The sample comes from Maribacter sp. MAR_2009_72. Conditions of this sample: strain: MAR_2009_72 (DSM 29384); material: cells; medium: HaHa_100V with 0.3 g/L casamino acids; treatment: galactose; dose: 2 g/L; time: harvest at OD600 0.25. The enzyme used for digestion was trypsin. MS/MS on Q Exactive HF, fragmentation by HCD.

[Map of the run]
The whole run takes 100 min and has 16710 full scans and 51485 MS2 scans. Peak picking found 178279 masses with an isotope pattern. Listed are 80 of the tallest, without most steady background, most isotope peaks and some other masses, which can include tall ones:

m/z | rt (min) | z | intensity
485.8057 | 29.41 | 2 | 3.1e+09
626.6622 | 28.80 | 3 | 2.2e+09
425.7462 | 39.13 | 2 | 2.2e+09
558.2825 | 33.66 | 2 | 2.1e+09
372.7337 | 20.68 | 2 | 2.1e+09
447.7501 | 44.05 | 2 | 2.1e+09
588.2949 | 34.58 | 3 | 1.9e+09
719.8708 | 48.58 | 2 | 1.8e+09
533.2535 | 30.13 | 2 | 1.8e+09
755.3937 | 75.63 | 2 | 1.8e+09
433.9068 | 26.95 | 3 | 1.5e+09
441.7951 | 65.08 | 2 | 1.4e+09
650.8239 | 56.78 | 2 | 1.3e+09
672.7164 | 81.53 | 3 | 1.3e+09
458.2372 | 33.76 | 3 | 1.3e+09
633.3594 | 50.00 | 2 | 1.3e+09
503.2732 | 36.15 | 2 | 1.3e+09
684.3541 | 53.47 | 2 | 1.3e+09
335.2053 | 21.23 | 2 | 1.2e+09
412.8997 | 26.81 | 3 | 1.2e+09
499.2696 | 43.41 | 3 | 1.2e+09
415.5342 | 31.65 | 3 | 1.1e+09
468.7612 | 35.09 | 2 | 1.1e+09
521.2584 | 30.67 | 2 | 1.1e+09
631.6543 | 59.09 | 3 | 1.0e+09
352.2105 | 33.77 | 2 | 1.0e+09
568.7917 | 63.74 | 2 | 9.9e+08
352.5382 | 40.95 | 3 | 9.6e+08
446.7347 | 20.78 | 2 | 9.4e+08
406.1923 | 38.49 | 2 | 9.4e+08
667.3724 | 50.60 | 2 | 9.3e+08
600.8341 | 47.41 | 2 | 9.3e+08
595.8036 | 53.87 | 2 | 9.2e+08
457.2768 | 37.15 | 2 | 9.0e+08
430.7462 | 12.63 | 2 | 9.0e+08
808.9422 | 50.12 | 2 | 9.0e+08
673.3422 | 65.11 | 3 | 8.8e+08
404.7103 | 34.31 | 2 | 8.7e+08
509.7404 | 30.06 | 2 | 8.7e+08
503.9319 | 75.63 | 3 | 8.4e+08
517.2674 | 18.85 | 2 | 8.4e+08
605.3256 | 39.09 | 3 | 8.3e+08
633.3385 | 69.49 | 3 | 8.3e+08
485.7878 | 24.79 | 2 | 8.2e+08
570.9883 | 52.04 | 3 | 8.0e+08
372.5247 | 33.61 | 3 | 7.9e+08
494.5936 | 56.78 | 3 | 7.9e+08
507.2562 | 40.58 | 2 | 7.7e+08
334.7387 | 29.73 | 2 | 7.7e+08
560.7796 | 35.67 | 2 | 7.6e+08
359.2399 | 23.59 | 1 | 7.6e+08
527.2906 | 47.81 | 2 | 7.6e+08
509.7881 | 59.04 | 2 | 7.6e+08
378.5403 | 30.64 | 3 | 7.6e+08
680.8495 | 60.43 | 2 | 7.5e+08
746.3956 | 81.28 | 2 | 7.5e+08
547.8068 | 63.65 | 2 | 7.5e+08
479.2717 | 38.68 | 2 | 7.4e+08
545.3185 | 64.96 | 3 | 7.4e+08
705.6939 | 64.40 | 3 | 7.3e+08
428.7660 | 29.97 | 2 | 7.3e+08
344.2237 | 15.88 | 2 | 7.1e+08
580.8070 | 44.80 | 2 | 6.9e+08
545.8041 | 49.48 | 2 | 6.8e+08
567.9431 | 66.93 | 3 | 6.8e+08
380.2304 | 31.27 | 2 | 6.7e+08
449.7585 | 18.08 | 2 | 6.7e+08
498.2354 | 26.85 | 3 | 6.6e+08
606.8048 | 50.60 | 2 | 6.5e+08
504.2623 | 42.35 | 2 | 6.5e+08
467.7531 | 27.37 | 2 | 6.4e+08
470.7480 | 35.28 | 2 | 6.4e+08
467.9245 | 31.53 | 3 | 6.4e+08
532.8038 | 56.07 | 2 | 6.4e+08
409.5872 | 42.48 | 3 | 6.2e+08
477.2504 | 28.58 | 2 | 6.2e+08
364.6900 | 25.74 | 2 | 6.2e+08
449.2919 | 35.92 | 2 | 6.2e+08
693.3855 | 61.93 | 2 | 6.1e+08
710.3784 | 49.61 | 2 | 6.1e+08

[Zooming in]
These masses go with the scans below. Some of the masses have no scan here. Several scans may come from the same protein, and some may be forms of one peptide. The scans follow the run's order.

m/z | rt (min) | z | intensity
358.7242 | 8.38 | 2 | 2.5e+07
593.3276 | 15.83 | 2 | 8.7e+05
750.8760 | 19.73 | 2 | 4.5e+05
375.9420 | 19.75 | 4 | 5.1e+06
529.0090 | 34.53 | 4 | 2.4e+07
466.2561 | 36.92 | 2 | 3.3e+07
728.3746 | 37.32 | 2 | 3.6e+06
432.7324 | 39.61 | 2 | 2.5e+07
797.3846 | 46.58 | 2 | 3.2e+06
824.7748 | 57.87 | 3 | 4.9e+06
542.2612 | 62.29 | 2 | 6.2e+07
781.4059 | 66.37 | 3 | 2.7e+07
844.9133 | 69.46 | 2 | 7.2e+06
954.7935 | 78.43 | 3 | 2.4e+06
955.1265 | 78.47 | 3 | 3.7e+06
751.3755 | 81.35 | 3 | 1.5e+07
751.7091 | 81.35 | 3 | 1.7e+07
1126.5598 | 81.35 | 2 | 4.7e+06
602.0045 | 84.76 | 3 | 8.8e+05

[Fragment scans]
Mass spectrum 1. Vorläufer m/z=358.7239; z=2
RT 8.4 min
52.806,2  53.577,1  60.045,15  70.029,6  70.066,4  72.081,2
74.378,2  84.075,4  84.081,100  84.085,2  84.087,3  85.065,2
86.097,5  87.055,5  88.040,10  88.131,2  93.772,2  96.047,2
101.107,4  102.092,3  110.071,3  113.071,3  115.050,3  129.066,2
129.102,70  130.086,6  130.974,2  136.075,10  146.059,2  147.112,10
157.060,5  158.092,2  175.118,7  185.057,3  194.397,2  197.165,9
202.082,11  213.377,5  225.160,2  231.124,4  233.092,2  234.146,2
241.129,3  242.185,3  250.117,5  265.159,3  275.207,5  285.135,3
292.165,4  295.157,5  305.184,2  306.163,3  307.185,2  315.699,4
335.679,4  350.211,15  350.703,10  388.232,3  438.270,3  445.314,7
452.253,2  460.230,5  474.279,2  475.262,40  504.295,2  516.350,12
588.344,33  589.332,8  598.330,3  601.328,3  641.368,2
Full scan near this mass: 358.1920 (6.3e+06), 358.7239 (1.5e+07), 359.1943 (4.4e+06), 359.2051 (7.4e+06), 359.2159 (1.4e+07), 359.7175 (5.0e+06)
Matches:
#1 KLASAAR [0.25]
Fragment ions: y1 175.118, y5 475.262, y6 588.344, b2 242.185, y1-NH3 158.092, b2-NH3 225.160, a1 101.107, prec-NH3++ 350.211, Imm-S 60.045, Imm-K-NH3 84.081, Imm-L/I 86.097

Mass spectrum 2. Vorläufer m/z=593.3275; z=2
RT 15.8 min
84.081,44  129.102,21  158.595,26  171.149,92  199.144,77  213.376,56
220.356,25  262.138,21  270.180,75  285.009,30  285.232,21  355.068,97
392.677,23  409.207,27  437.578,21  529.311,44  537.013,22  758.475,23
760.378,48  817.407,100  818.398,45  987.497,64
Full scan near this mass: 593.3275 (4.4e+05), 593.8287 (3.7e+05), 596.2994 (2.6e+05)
Matches:
#1 VVAVGPGTKDDK [0.90]
Fragment ions: y2 262.138, y7 760.378, y8 817.407, y8++ 409.207, y10 987.497, b2 199.144, b3 270.180, y1-H2O 129.102, a2 171.149, Imm-K-NH3 84.081

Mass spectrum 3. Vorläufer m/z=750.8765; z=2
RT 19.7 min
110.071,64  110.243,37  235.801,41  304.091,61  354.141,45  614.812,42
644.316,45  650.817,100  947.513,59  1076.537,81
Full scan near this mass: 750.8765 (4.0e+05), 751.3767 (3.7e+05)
Matches:
#1 SISHELSHTAYQK [0.85]
Fragment ions: y8 947.513, y9 1076.537, y11++ 650.817, internal SHE 354.141, Imm-H 110.071

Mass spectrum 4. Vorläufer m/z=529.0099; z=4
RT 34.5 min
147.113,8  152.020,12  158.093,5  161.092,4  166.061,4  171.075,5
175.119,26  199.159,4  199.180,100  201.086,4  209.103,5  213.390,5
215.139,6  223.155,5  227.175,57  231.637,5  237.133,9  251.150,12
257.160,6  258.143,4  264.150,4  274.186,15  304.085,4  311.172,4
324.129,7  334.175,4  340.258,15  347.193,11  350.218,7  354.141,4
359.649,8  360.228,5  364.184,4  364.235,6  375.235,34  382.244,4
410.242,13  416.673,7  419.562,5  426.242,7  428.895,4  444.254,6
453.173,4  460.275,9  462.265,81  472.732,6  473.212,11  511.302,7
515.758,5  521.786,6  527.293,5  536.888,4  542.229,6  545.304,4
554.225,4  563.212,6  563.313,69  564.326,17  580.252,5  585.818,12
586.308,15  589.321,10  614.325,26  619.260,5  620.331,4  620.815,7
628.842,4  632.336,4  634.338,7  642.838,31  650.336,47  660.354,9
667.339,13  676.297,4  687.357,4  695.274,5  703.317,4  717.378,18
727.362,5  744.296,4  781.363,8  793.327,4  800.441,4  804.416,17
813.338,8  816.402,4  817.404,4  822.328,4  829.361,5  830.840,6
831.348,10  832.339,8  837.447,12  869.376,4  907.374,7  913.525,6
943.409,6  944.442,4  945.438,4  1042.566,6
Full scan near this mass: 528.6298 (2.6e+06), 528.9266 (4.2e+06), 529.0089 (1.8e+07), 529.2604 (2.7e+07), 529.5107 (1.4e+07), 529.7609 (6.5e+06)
Matches: no reliable match

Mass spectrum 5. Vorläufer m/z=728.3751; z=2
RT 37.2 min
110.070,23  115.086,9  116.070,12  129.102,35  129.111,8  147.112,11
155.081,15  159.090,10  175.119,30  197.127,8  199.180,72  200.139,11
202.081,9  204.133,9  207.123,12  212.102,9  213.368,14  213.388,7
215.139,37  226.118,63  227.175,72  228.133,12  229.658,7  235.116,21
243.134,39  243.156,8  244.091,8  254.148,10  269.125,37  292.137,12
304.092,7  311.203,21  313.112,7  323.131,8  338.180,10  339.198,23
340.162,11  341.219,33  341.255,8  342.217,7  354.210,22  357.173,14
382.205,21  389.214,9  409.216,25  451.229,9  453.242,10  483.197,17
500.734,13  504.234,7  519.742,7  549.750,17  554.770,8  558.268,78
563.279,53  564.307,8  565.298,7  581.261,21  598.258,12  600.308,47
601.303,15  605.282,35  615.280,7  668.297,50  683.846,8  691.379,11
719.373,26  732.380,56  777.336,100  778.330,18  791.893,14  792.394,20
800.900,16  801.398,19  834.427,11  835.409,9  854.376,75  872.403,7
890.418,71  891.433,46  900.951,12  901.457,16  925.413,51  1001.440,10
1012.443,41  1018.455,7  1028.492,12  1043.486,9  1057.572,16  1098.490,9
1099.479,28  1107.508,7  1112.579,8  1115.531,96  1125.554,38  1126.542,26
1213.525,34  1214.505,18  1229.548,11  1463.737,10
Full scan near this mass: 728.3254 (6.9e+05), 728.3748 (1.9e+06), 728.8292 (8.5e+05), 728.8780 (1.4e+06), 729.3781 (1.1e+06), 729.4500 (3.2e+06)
Matches:
#1 LLNPQIGDTDNAGK [0.99]
Fragment ions: y1 147.112, y2 204.133, y4 389.214, y5 504.234, y6 605.282, y8 777.336, y9 890.418, y11 1115.531, y11++ 558.268, y12++ 615.280, b2 227.175, b3 341.219, y1-H2O 129.102, y9-H2O 872.403, y10-NH3 1001.440, y10-H2O++ 500.734, y11-NH3 1098.490, y11-NH3++ 549.750, b8-NH3 834.427, a2 199.180, prec-H2O++ 719.373, internal NPQ 340.162, internal LNPQ 453.242

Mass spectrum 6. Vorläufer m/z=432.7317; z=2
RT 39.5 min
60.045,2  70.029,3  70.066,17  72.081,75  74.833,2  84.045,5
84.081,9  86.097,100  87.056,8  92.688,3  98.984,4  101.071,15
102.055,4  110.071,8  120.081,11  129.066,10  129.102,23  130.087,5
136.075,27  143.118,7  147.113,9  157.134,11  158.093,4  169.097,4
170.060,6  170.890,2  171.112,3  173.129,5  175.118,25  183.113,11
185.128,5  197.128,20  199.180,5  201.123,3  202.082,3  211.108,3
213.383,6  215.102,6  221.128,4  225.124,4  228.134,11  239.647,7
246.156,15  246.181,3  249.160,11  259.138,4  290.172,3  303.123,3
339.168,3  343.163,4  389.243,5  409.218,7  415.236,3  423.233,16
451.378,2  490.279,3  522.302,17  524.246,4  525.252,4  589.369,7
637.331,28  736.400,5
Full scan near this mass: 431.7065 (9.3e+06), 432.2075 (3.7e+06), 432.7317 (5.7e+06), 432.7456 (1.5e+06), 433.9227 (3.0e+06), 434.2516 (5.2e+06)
Matches:
#1 GAVDVFTR [0.98]
Fragment ions: y1 175.118, y3 423.233, y4 522.302, y5 637.331, y6 736.400, b2 129.066, b3 228.134, b4 343.163, y1-NH3 158.093, y2-NH3 259.138, a2 101.071, Imm-V 72.081, Imm-F 120.081

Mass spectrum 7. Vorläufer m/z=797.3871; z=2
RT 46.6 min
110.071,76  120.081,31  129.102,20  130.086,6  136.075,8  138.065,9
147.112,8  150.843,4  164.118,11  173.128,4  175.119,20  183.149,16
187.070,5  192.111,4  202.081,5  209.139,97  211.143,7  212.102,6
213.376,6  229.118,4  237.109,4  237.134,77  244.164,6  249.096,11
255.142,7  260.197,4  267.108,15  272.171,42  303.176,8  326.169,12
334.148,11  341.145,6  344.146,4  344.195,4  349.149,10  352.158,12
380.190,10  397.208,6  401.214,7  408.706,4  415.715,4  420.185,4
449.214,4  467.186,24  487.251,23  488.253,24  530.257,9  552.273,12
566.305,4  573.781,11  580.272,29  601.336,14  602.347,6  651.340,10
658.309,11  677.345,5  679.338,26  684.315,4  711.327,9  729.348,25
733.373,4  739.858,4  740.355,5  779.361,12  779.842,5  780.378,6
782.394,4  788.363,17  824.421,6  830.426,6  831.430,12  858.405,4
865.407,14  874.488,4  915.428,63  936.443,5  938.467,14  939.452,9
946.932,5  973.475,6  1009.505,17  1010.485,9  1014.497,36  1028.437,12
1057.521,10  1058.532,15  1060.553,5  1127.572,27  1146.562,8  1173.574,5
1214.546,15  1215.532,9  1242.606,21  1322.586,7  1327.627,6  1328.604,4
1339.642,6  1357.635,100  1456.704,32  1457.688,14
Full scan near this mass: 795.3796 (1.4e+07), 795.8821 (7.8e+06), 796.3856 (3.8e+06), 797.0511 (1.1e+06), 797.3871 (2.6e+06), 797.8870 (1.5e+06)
Matches:
#1 HVDDLVWAQEEPR [0.99]
Fragment ions: y1 175.119, y2 272.171, y3 401.214, y4 530.257, y5 658.309, y6 729.348, y7 915.428, y8 1014.497, y9 1127.572, y10 1242.606, y11 1357.635, y12 1456.704, b2 237.134, b3 352.158, b4 467.186, b5 580.272, b6 679.338, b7 865.407, b8 936.443, b11 1322.586, y2-NH3 255.142, y7-H2O++ 449.214, y11-H2O 1339.642, b3-H2O 334.148, a2 209.139, a5 552.273, a6 651.340, internal DL 229.118, internal DDL 344.146, Imm-H 110.071

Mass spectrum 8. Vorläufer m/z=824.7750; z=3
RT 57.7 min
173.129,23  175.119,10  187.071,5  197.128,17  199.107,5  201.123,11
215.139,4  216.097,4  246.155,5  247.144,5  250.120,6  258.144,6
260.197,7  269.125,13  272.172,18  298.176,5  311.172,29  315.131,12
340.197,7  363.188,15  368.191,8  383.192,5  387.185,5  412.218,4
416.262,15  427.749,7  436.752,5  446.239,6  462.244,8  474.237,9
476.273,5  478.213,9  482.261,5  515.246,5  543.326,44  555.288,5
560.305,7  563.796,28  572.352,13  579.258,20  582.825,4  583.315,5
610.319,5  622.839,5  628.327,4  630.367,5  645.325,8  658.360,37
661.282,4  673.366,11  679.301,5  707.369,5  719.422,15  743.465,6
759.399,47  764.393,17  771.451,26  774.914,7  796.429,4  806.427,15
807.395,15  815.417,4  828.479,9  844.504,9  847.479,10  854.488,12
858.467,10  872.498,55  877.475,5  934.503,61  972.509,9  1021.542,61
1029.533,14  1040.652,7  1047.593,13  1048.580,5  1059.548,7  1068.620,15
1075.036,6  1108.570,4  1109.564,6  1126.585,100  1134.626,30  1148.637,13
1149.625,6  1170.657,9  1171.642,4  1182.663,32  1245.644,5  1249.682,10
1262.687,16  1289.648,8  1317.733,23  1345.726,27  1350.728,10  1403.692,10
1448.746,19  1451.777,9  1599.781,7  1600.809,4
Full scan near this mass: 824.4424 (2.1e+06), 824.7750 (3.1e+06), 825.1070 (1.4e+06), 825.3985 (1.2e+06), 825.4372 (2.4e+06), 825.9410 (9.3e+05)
Matches:
#1 RTGFPVLTPVNYPGNVTN(deam)GTIPR selected as M+1 [0.90]
Fragment ions: y1 175.119, y2 272.172, y5 543.326, y7 759.399, y8 858.467, y9 972.509, y10 1029.533, y11 1126.585, y11++ 563.796, y12 1289.648, y12++ 645.325, y13 1403.692, b4 462.244, b6 658.360, b7 771.451, b8 872.498, b8++ 436.752, b10 1068.620, b11 1182.663, b12 1345.726, b12++ 673.366, y11-H2O 1108.570, y11-NH3 1109.564, y11-NH3++ 555.288, b8-H2O 854.488, b8-H2O++ 427.749, b9-H2O++ 476.273, b11-H2O++ 582.825, a8 844.504, a12 1317.733, internal VT-CO 173.129, internal PV 197.128, internal TP 199.107, internal VT 201.123, internal LT 215.139, internal PGN 269.125, internal TPV 298.176, internal PVN 311.172, internal PGNV 368.191, internal N(deam)GTI 387.185, internal TPVN 412.218, internal PVNY 474.237

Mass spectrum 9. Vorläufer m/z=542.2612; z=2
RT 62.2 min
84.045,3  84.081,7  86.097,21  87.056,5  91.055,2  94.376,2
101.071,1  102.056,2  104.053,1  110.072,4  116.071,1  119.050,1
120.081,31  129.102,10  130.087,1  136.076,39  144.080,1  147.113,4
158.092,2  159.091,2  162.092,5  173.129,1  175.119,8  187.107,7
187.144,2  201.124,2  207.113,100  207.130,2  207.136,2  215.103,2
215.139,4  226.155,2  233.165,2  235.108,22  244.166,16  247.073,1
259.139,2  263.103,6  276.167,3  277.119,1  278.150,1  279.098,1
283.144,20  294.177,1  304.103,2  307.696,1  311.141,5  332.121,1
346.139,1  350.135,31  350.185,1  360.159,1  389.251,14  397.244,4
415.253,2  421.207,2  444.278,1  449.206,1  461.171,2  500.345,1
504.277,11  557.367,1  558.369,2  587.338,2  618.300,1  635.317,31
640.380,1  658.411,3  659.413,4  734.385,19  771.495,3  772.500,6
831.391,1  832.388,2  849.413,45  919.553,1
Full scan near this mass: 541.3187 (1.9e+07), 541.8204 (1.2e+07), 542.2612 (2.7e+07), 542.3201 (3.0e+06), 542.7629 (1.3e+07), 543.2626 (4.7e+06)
Matches:
#1 SFDVMDLTR [0.99]
Fragment ions: y1 175.119, y2 276.167, y3 389.251, y4 504.277, y5 635.317, y6 734.385, y7 849.413, b2 235.108, b3 350.135, b4 449.206, y1-NH3 158.092, y2-NH3 259.139, y7-NH3 832.388, b3-H2O 332.121, a2 207.113, a4 421.207, internal DV-CO 187.107, internal LT-CO 187.144, internal DV 215.103, internal LT 215.139, internal MD 247.073, internal FD 263.103, internal MDL 360.159, internal DVMD 461.171, Imm-L/I 86.097, Imm-M 104.053, Imm-F 120.081

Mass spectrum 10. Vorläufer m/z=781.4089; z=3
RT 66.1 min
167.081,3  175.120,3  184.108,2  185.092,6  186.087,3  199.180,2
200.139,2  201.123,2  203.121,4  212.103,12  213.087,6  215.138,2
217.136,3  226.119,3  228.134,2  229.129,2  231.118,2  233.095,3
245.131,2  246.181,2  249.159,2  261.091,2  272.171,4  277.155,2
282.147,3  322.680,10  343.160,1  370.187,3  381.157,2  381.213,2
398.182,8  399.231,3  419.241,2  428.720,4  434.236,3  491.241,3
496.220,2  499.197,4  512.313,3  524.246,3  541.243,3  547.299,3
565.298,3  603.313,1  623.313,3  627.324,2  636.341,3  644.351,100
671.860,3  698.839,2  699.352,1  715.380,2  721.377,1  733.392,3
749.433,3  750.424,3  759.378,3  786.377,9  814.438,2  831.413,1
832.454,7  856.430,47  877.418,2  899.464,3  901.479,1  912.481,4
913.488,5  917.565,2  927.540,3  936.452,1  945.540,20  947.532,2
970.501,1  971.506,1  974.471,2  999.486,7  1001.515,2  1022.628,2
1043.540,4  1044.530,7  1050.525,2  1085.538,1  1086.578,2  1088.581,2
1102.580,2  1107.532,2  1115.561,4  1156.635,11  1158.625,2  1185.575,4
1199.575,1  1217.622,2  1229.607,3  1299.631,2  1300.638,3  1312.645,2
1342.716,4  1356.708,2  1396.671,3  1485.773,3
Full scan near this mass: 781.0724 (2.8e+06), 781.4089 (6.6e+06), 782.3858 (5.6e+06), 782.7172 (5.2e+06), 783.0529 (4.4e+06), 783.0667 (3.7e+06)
Matches:
#1 RTGFPTTLAPNWELNPGAFPR [0.90]
Fragment ions: y1 175.120, y2 272.171, y3 419.241, y5 547.299, y6 644.351, y6++ 322.680, y11 1300.638, y12++ 699.352, y6-NH3 627.324, internal PGA 226.119, internal PNW 398.182

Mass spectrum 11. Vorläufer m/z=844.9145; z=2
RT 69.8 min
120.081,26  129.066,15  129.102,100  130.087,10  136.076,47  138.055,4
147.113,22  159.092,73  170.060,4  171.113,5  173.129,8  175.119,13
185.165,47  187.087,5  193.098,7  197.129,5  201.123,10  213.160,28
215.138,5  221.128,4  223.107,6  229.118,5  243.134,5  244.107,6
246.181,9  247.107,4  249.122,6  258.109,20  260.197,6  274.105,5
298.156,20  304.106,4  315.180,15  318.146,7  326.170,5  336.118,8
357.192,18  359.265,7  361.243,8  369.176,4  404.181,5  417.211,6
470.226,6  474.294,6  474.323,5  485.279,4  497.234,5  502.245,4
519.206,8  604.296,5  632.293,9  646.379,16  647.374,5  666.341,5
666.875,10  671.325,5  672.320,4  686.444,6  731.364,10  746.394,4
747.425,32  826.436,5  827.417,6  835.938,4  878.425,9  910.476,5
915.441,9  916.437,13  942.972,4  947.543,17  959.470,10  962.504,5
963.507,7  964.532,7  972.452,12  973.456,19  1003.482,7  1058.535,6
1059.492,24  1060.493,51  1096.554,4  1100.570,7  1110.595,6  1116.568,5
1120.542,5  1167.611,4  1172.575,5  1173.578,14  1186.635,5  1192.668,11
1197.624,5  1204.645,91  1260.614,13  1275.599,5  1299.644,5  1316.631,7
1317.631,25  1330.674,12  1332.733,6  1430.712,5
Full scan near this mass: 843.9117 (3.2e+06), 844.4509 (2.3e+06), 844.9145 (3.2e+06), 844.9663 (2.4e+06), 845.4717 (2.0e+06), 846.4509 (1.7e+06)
Matches:
#1 GAELGSISGPFGYFER selected as M+2 [0.98]
Fragment ions: y1 175.119, y5 671.325, y7 915.441, y8 972.452, y9 1059.492, y10 1172.575, y12 1316.631, b2 129.066, b3 258.109, b6-H2O 497.234, Imm-F 120.081, Imm-Y 136.076, y7 isotope 916.437, y8 isotope 973.456, y9 isotope 1060.493, y10 isotope 1173.578, y12 isotope 1317.631

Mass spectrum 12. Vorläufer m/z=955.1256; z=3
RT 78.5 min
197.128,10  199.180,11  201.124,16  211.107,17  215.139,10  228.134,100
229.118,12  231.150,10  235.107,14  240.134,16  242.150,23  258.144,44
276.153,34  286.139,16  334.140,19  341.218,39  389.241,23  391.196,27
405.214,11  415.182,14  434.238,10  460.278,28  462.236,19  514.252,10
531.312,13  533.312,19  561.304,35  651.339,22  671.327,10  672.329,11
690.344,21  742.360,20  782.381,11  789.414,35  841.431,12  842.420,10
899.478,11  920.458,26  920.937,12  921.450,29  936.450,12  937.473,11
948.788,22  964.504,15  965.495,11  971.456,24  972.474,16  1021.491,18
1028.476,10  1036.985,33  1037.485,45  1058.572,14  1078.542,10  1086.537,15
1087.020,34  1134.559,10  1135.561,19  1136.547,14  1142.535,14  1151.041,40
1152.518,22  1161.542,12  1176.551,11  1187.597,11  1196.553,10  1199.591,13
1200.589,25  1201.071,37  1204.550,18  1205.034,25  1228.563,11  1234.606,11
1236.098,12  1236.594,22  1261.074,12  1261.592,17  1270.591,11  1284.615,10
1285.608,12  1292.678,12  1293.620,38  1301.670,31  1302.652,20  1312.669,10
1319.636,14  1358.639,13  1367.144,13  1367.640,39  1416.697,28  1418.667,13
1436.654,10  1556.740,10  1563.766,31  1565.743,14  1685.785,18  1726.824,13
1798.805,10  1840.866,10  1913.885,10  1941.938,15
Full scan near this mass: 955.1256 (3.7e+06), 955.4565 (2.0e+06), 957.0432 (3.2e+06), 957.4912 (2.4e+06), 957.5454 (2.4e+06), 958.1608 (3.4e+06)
Matches:
#1 KFDAVEVMTNYFDNEEERLAAIEK selected as M+2 [0.99]
Fragment ions: y2 276.153, y3 389.241, y4 460.278, y5 531.312, y9 1058.572, y11 1301.670, y11++ 651.339, y12 1416.697, y13 1563.766, y13++ 782.381, y14 1726.824, y15 1840.866, y15++ 920.937, y16 1941.938, y16++ 971.456, y17++ 1036.985, y18++ 1086.537, y19++ 1151.041, y20++ 1200.589, y21++ 1236.098, y23++ 1367.144, b3 391.196, b4 462.236, b5 561.304, b6 690.344, b7 789.414, b8 920.458, b9 1021.491, b10 1135.561, b22++ 1293.620, y2-H2O 258.144, y17-NH3++ 1028.476, y19-NH3++ 1142.535, y23-NH3++ 1358.639, b6-H2O 672.329, b21-NH3++ 1228.563, b22-H2O++ 1284.615, a4 434.238, a5 533.312, prec-NH3+++ 948.788, internal VE-CO 201.124, internal VE-H2O 211.107, internal VE 229.118, internal DAV 286.139, internal FDA 334.140, internal DAVE 415.182, y17++ isotope 1037.485, y21++ isotope 1236.594, y23++ isotope 1367.640

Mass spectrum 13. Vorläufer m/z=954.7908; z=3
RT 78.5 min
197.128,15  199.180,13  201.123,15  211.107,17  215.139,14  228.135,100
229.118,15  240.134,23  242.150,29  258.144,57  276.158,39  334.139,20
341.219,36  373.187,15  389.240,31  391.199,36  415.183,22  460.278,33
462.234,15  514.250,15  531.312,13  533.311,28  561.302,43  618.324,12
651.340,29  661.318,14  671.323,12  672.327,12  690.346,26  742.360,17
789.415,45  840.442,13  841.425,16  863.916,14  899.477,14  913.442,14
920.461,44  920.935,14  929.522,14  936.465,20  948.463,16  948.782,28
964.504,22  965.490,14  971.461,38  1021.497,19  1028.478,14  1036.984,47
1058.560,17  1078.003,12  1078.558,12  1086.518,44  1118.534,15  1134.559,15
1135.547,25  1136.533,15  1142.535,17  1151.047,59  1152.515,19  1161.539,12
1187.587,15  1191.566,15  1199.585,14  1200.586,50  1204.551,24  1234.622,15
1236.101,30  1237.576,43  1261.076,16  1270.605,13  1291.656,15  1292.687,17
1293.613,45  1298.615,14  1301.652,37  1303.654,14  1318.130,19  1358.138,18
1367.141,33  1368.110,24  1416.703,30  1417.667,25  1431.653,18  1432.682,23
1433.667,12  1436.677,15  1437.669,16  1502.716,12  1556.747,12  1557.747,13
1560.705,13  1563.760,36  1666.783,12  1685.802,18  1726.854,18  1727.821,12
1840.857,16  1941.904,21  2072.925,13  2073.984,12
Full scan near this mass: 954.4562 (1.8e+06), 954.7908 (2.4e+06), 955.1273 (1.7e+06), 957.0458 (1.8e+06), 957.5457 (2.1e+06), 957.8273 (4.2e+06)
Matches:
#1 KFDAVEVMTNYFDNEEERLAAIEK selected as M+1 [0.99]
Fragment ions: y2 276.158, y3 389.240, y4 460.278, y5 531.312, y11 1301.652, y11++ 651.340, y12 1416.703, y13 1563.760, y14 1726.854, y14++ 863.916, y15 1840.857, y15++ 920.935, y16 1941.904, y16++ 971.461, y17 2072.925, y17++ 1036.984, y18++ 1086.518, y19++ 1151.047, y20++ 1200.586, y21++ 1236.101, y23++ 1367.141, b3 391.199, b4 462.234, b5 561.302, b6 690.346, b7 789.415, b8 920.461, b9 1021.497, b10 1135.547, b11 1298.615, b13 1560.705, b22++ 1293.613, b23++ 1358.138, y2-H2O 258.144, y17-NH3++ 1028.478, y18-NH3++ 1078.003, y19-NH3++ 1142.535, y20-H2O++ 1191.566, b3-H2O 373.187, b6-H2O 672.327, b10-NH3 1118.534, a5 533.311, prec-H2O+++ 948.463, prec-NH3+++ 948.782, internal VE-CO 201.123, internal VE-H2O 211.107, internal VE 229.118, internal FDA 334.139, internal DAVE 415.183

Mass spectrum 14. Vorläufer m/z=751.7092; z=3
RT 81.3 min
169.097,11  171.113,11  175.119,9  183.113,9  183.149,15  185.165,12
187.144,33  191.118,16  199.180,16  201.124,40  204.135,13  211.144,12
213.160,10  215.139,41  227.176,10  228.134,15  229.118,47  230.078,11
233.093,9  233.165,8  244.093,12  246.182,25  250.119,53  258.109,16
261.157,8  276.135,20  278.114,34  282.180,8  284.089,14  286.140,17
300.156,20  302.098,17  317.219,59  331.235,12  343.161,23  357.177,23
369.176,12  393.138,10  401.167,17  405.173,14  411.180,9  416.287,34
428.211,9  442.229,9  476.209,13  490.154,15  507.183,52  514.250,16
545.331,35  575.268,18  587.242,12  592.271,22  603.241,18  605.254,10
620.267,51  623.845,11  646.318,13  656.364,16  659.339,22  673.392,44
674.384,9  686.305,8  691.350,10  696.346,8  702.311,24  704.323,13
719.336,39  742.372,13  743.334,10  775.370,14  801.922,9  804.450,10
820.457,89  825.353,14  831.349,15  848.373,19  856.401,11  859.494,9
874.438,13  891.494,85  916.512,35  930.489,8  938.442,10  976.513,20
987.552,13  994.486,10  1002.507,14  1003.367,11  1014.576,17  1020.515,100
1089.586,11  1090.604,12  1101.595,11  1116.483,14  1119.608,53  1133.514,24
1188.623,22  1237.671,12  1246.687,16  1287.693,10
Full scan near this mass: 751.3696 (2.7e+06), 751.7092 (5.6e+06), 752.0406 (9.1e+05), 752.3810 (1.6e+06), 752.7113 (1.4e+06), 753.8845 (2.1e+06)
Matches:
#1 NYNDIVEGDIVEAFQEVAVK selected as M+1 [0.99]
Fragment ions: y2 246.182, y3 317.219, y4 416.287, y5 545.331, y6 673.392, y7 820.457, y8 891.494, y10 1119.608, b2 278.114, b4 507.183, b5 620.267, b6 719.336, b7 848.373, b10 1133.514, y6-NH3 656.364, y10-H2O 1101.595, b4-NH3 490.154, b5-NH3 603.241, b6-NH3 702.311, b7-NH3 831.349, b10-NH3 1116.483, a2 250.119, a5 592.271, internal VA 171.113, internal IV-CO 185.165, internal DI-CO 201.124, internal IV 213.160, internal DI 229.118, internal ND 230.078, internal QE 258.109, internal FQ 276.135, internal EGD-H2O 284.089, internal VEG 286.140, internal VEA 300.156, internal EGD 302.098, internal NDI 343.161, internal QEV 357.177, internal YND 393.138, internal VEGD 401.167, internal NDIV 442.229

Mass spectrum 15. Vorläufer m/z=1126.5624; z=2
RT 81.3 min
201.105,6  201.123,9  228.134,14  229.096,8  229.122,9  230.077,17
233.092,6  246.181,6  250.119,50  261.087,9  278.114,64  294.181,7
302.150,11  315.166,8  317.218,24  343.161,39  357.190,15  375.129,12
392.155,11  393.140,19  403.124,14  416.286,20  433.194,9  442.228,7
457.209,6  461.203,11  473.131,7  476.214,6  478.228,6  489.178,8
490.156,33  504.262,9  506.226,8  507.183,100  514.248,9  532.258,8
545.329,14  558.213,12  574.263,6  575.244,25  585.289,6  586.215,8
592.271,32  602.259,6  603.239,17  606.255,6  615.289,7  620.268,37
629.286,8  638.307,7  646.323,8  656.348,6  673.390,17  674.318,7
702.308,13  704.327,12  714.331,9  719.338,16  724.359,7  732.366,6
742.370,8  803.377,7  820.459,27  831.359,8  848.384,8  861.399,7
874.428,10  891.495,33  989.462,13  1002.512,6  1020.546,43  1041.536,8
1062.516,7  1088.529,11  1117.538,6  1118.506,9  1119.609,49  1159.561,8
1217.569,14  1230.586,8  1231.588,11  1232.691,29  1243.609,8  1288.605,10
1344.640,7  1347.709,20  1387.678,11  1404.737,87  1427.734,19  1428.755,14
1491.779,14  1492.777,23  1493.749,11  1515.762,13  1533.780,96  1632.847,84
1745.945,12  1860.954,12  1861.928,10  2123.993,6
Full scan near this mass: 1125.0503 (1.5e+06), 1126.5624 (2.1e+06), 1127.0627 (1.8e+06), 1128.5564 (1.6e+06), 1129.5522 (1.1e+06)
Matches:
#1 NYNDIVEGDIVEAFQEVAVK [0.99]
Fragment ions: y2 246.181, y3 317.218, y4 416.286, y5 545.329, y6 673.390, y7 820.459, y8 891.495, y9 1020.546, y10 1119.609, y11 1232.691, y12 1347.709, y13 1404.737, y14 1533.780, y15 1632.847, y16 1745.945, y17 1860.954, b2 278.114, b3 392.155, b4 507.183, b5 620.268, b6 719.338, b7 848.384, y9-H2O 1002.512, y14-H2O 1515.762, b2-NH3 261.087, b3-NH3 375.129, b4-H2O 489.178, b4-NH3 490.156, b5-H2O 602.259, b5-NH3 603.239, b6-NH3 702.308, b7-NH3 831.359, a2 250.119, a5 592.271, prec-H2O++ 1117.538, internal ND 230.077, internal NDI 343.161, internal YND 393.140, internal NDIV 442.228, internal EAFQ 476.214, internal YNDI 506.226

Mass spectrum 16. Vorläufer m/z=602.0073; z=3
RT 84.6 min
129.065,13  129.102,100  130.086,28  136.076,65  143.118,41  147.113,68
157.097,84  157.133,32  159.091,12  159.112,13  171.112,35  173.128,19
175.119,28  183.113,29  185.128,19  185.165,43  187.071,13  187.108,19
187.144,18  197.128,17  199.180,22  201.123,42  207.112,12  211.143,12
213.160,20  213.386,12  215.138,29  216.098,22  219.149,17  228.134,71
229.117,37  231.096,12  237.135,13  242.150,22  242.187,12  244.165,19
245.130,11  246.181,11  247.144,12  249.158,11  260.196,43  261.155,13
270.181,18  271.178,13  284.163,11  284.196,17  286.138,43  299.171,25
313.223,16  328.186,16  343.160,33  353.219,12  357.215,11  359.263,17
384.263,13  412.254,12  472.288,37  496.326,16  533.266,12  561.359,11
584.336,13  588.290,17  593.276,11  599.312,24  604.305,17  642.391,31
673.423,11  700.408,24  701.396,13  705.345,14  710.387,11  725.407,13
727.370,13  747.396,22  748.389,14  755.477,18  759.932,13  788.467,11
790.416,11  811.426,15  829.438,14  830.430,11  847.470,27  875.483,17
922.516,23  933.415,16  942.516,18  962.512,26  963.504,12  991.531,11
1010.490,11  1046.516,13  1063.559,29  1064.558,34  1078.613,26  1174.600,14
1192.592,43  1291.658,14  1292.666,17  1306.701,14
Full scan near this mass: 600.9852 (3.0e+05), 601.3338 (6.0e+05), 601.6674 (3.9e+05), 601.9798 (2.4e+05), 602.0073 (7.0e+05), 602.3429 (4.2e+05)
Matches: none found

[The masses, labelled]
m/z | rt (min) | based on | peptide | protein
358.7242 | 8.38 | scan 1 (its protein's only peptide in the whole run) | KLASAAR (only a guess) | Methyltransferase domain-containing protein (A0A1H4SRQ9), if the peptide is right (rests on one peptide)
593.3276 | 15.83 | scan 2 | VVAVGPGTKDDK | -
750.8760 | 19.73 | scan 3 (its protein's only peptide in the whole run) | SISHELSHTAYQK | histidine kinase (A0ABU7IS76) (rests on one peptide)
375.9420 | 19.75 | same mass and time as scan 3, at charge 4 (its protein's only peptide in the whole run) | SISHELSHTAYQK | histidine kinase (A0ABU7IS76) (rests on one peptide)
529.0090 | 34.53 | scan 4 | unassigned | -
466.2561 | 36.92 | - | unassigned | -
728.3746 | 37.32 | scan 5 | LLNPQIGDTDNAGK | -
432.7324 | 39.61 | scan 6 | GAVDVFTR | -
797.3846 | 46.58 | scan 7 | HVDDLVWAQEEPR | -
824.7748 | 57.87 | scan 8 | RTGFPVLTPVNYPGNVTN(deam)GTIPR selected as M+1 | -
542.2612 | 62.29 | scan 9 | SFDVMDLTR | -
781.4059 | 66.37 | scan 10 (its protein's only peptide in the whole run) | RTGFPTTLAPNWELNPGAFPR | Starch-binding associating with outer membrane (A0ABY0UR62) (rests on one peptide)
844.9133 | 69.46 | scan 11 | GAELGSISGPFGYFER selected as M+2 | -
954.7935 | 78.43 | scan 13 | KFDAVEVMTNYFDNEEERLAAIEK selected as M+1 | -
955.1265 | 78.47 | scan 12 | KFDAVEVMTNYFDNEEERLAAIEK selected as M+2 | -
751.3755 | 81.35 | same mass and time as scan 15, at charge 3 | NYNDIVEGDIVEAFQEVAVK | -
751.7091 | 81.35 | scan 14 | NYNDIVEGDIVEAFQEVAVK selected as M+1 | -
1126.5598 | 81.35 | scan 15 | NYNDIVEGDIVEAFQEVAVK | -
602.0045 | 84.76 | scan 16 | unassigned | -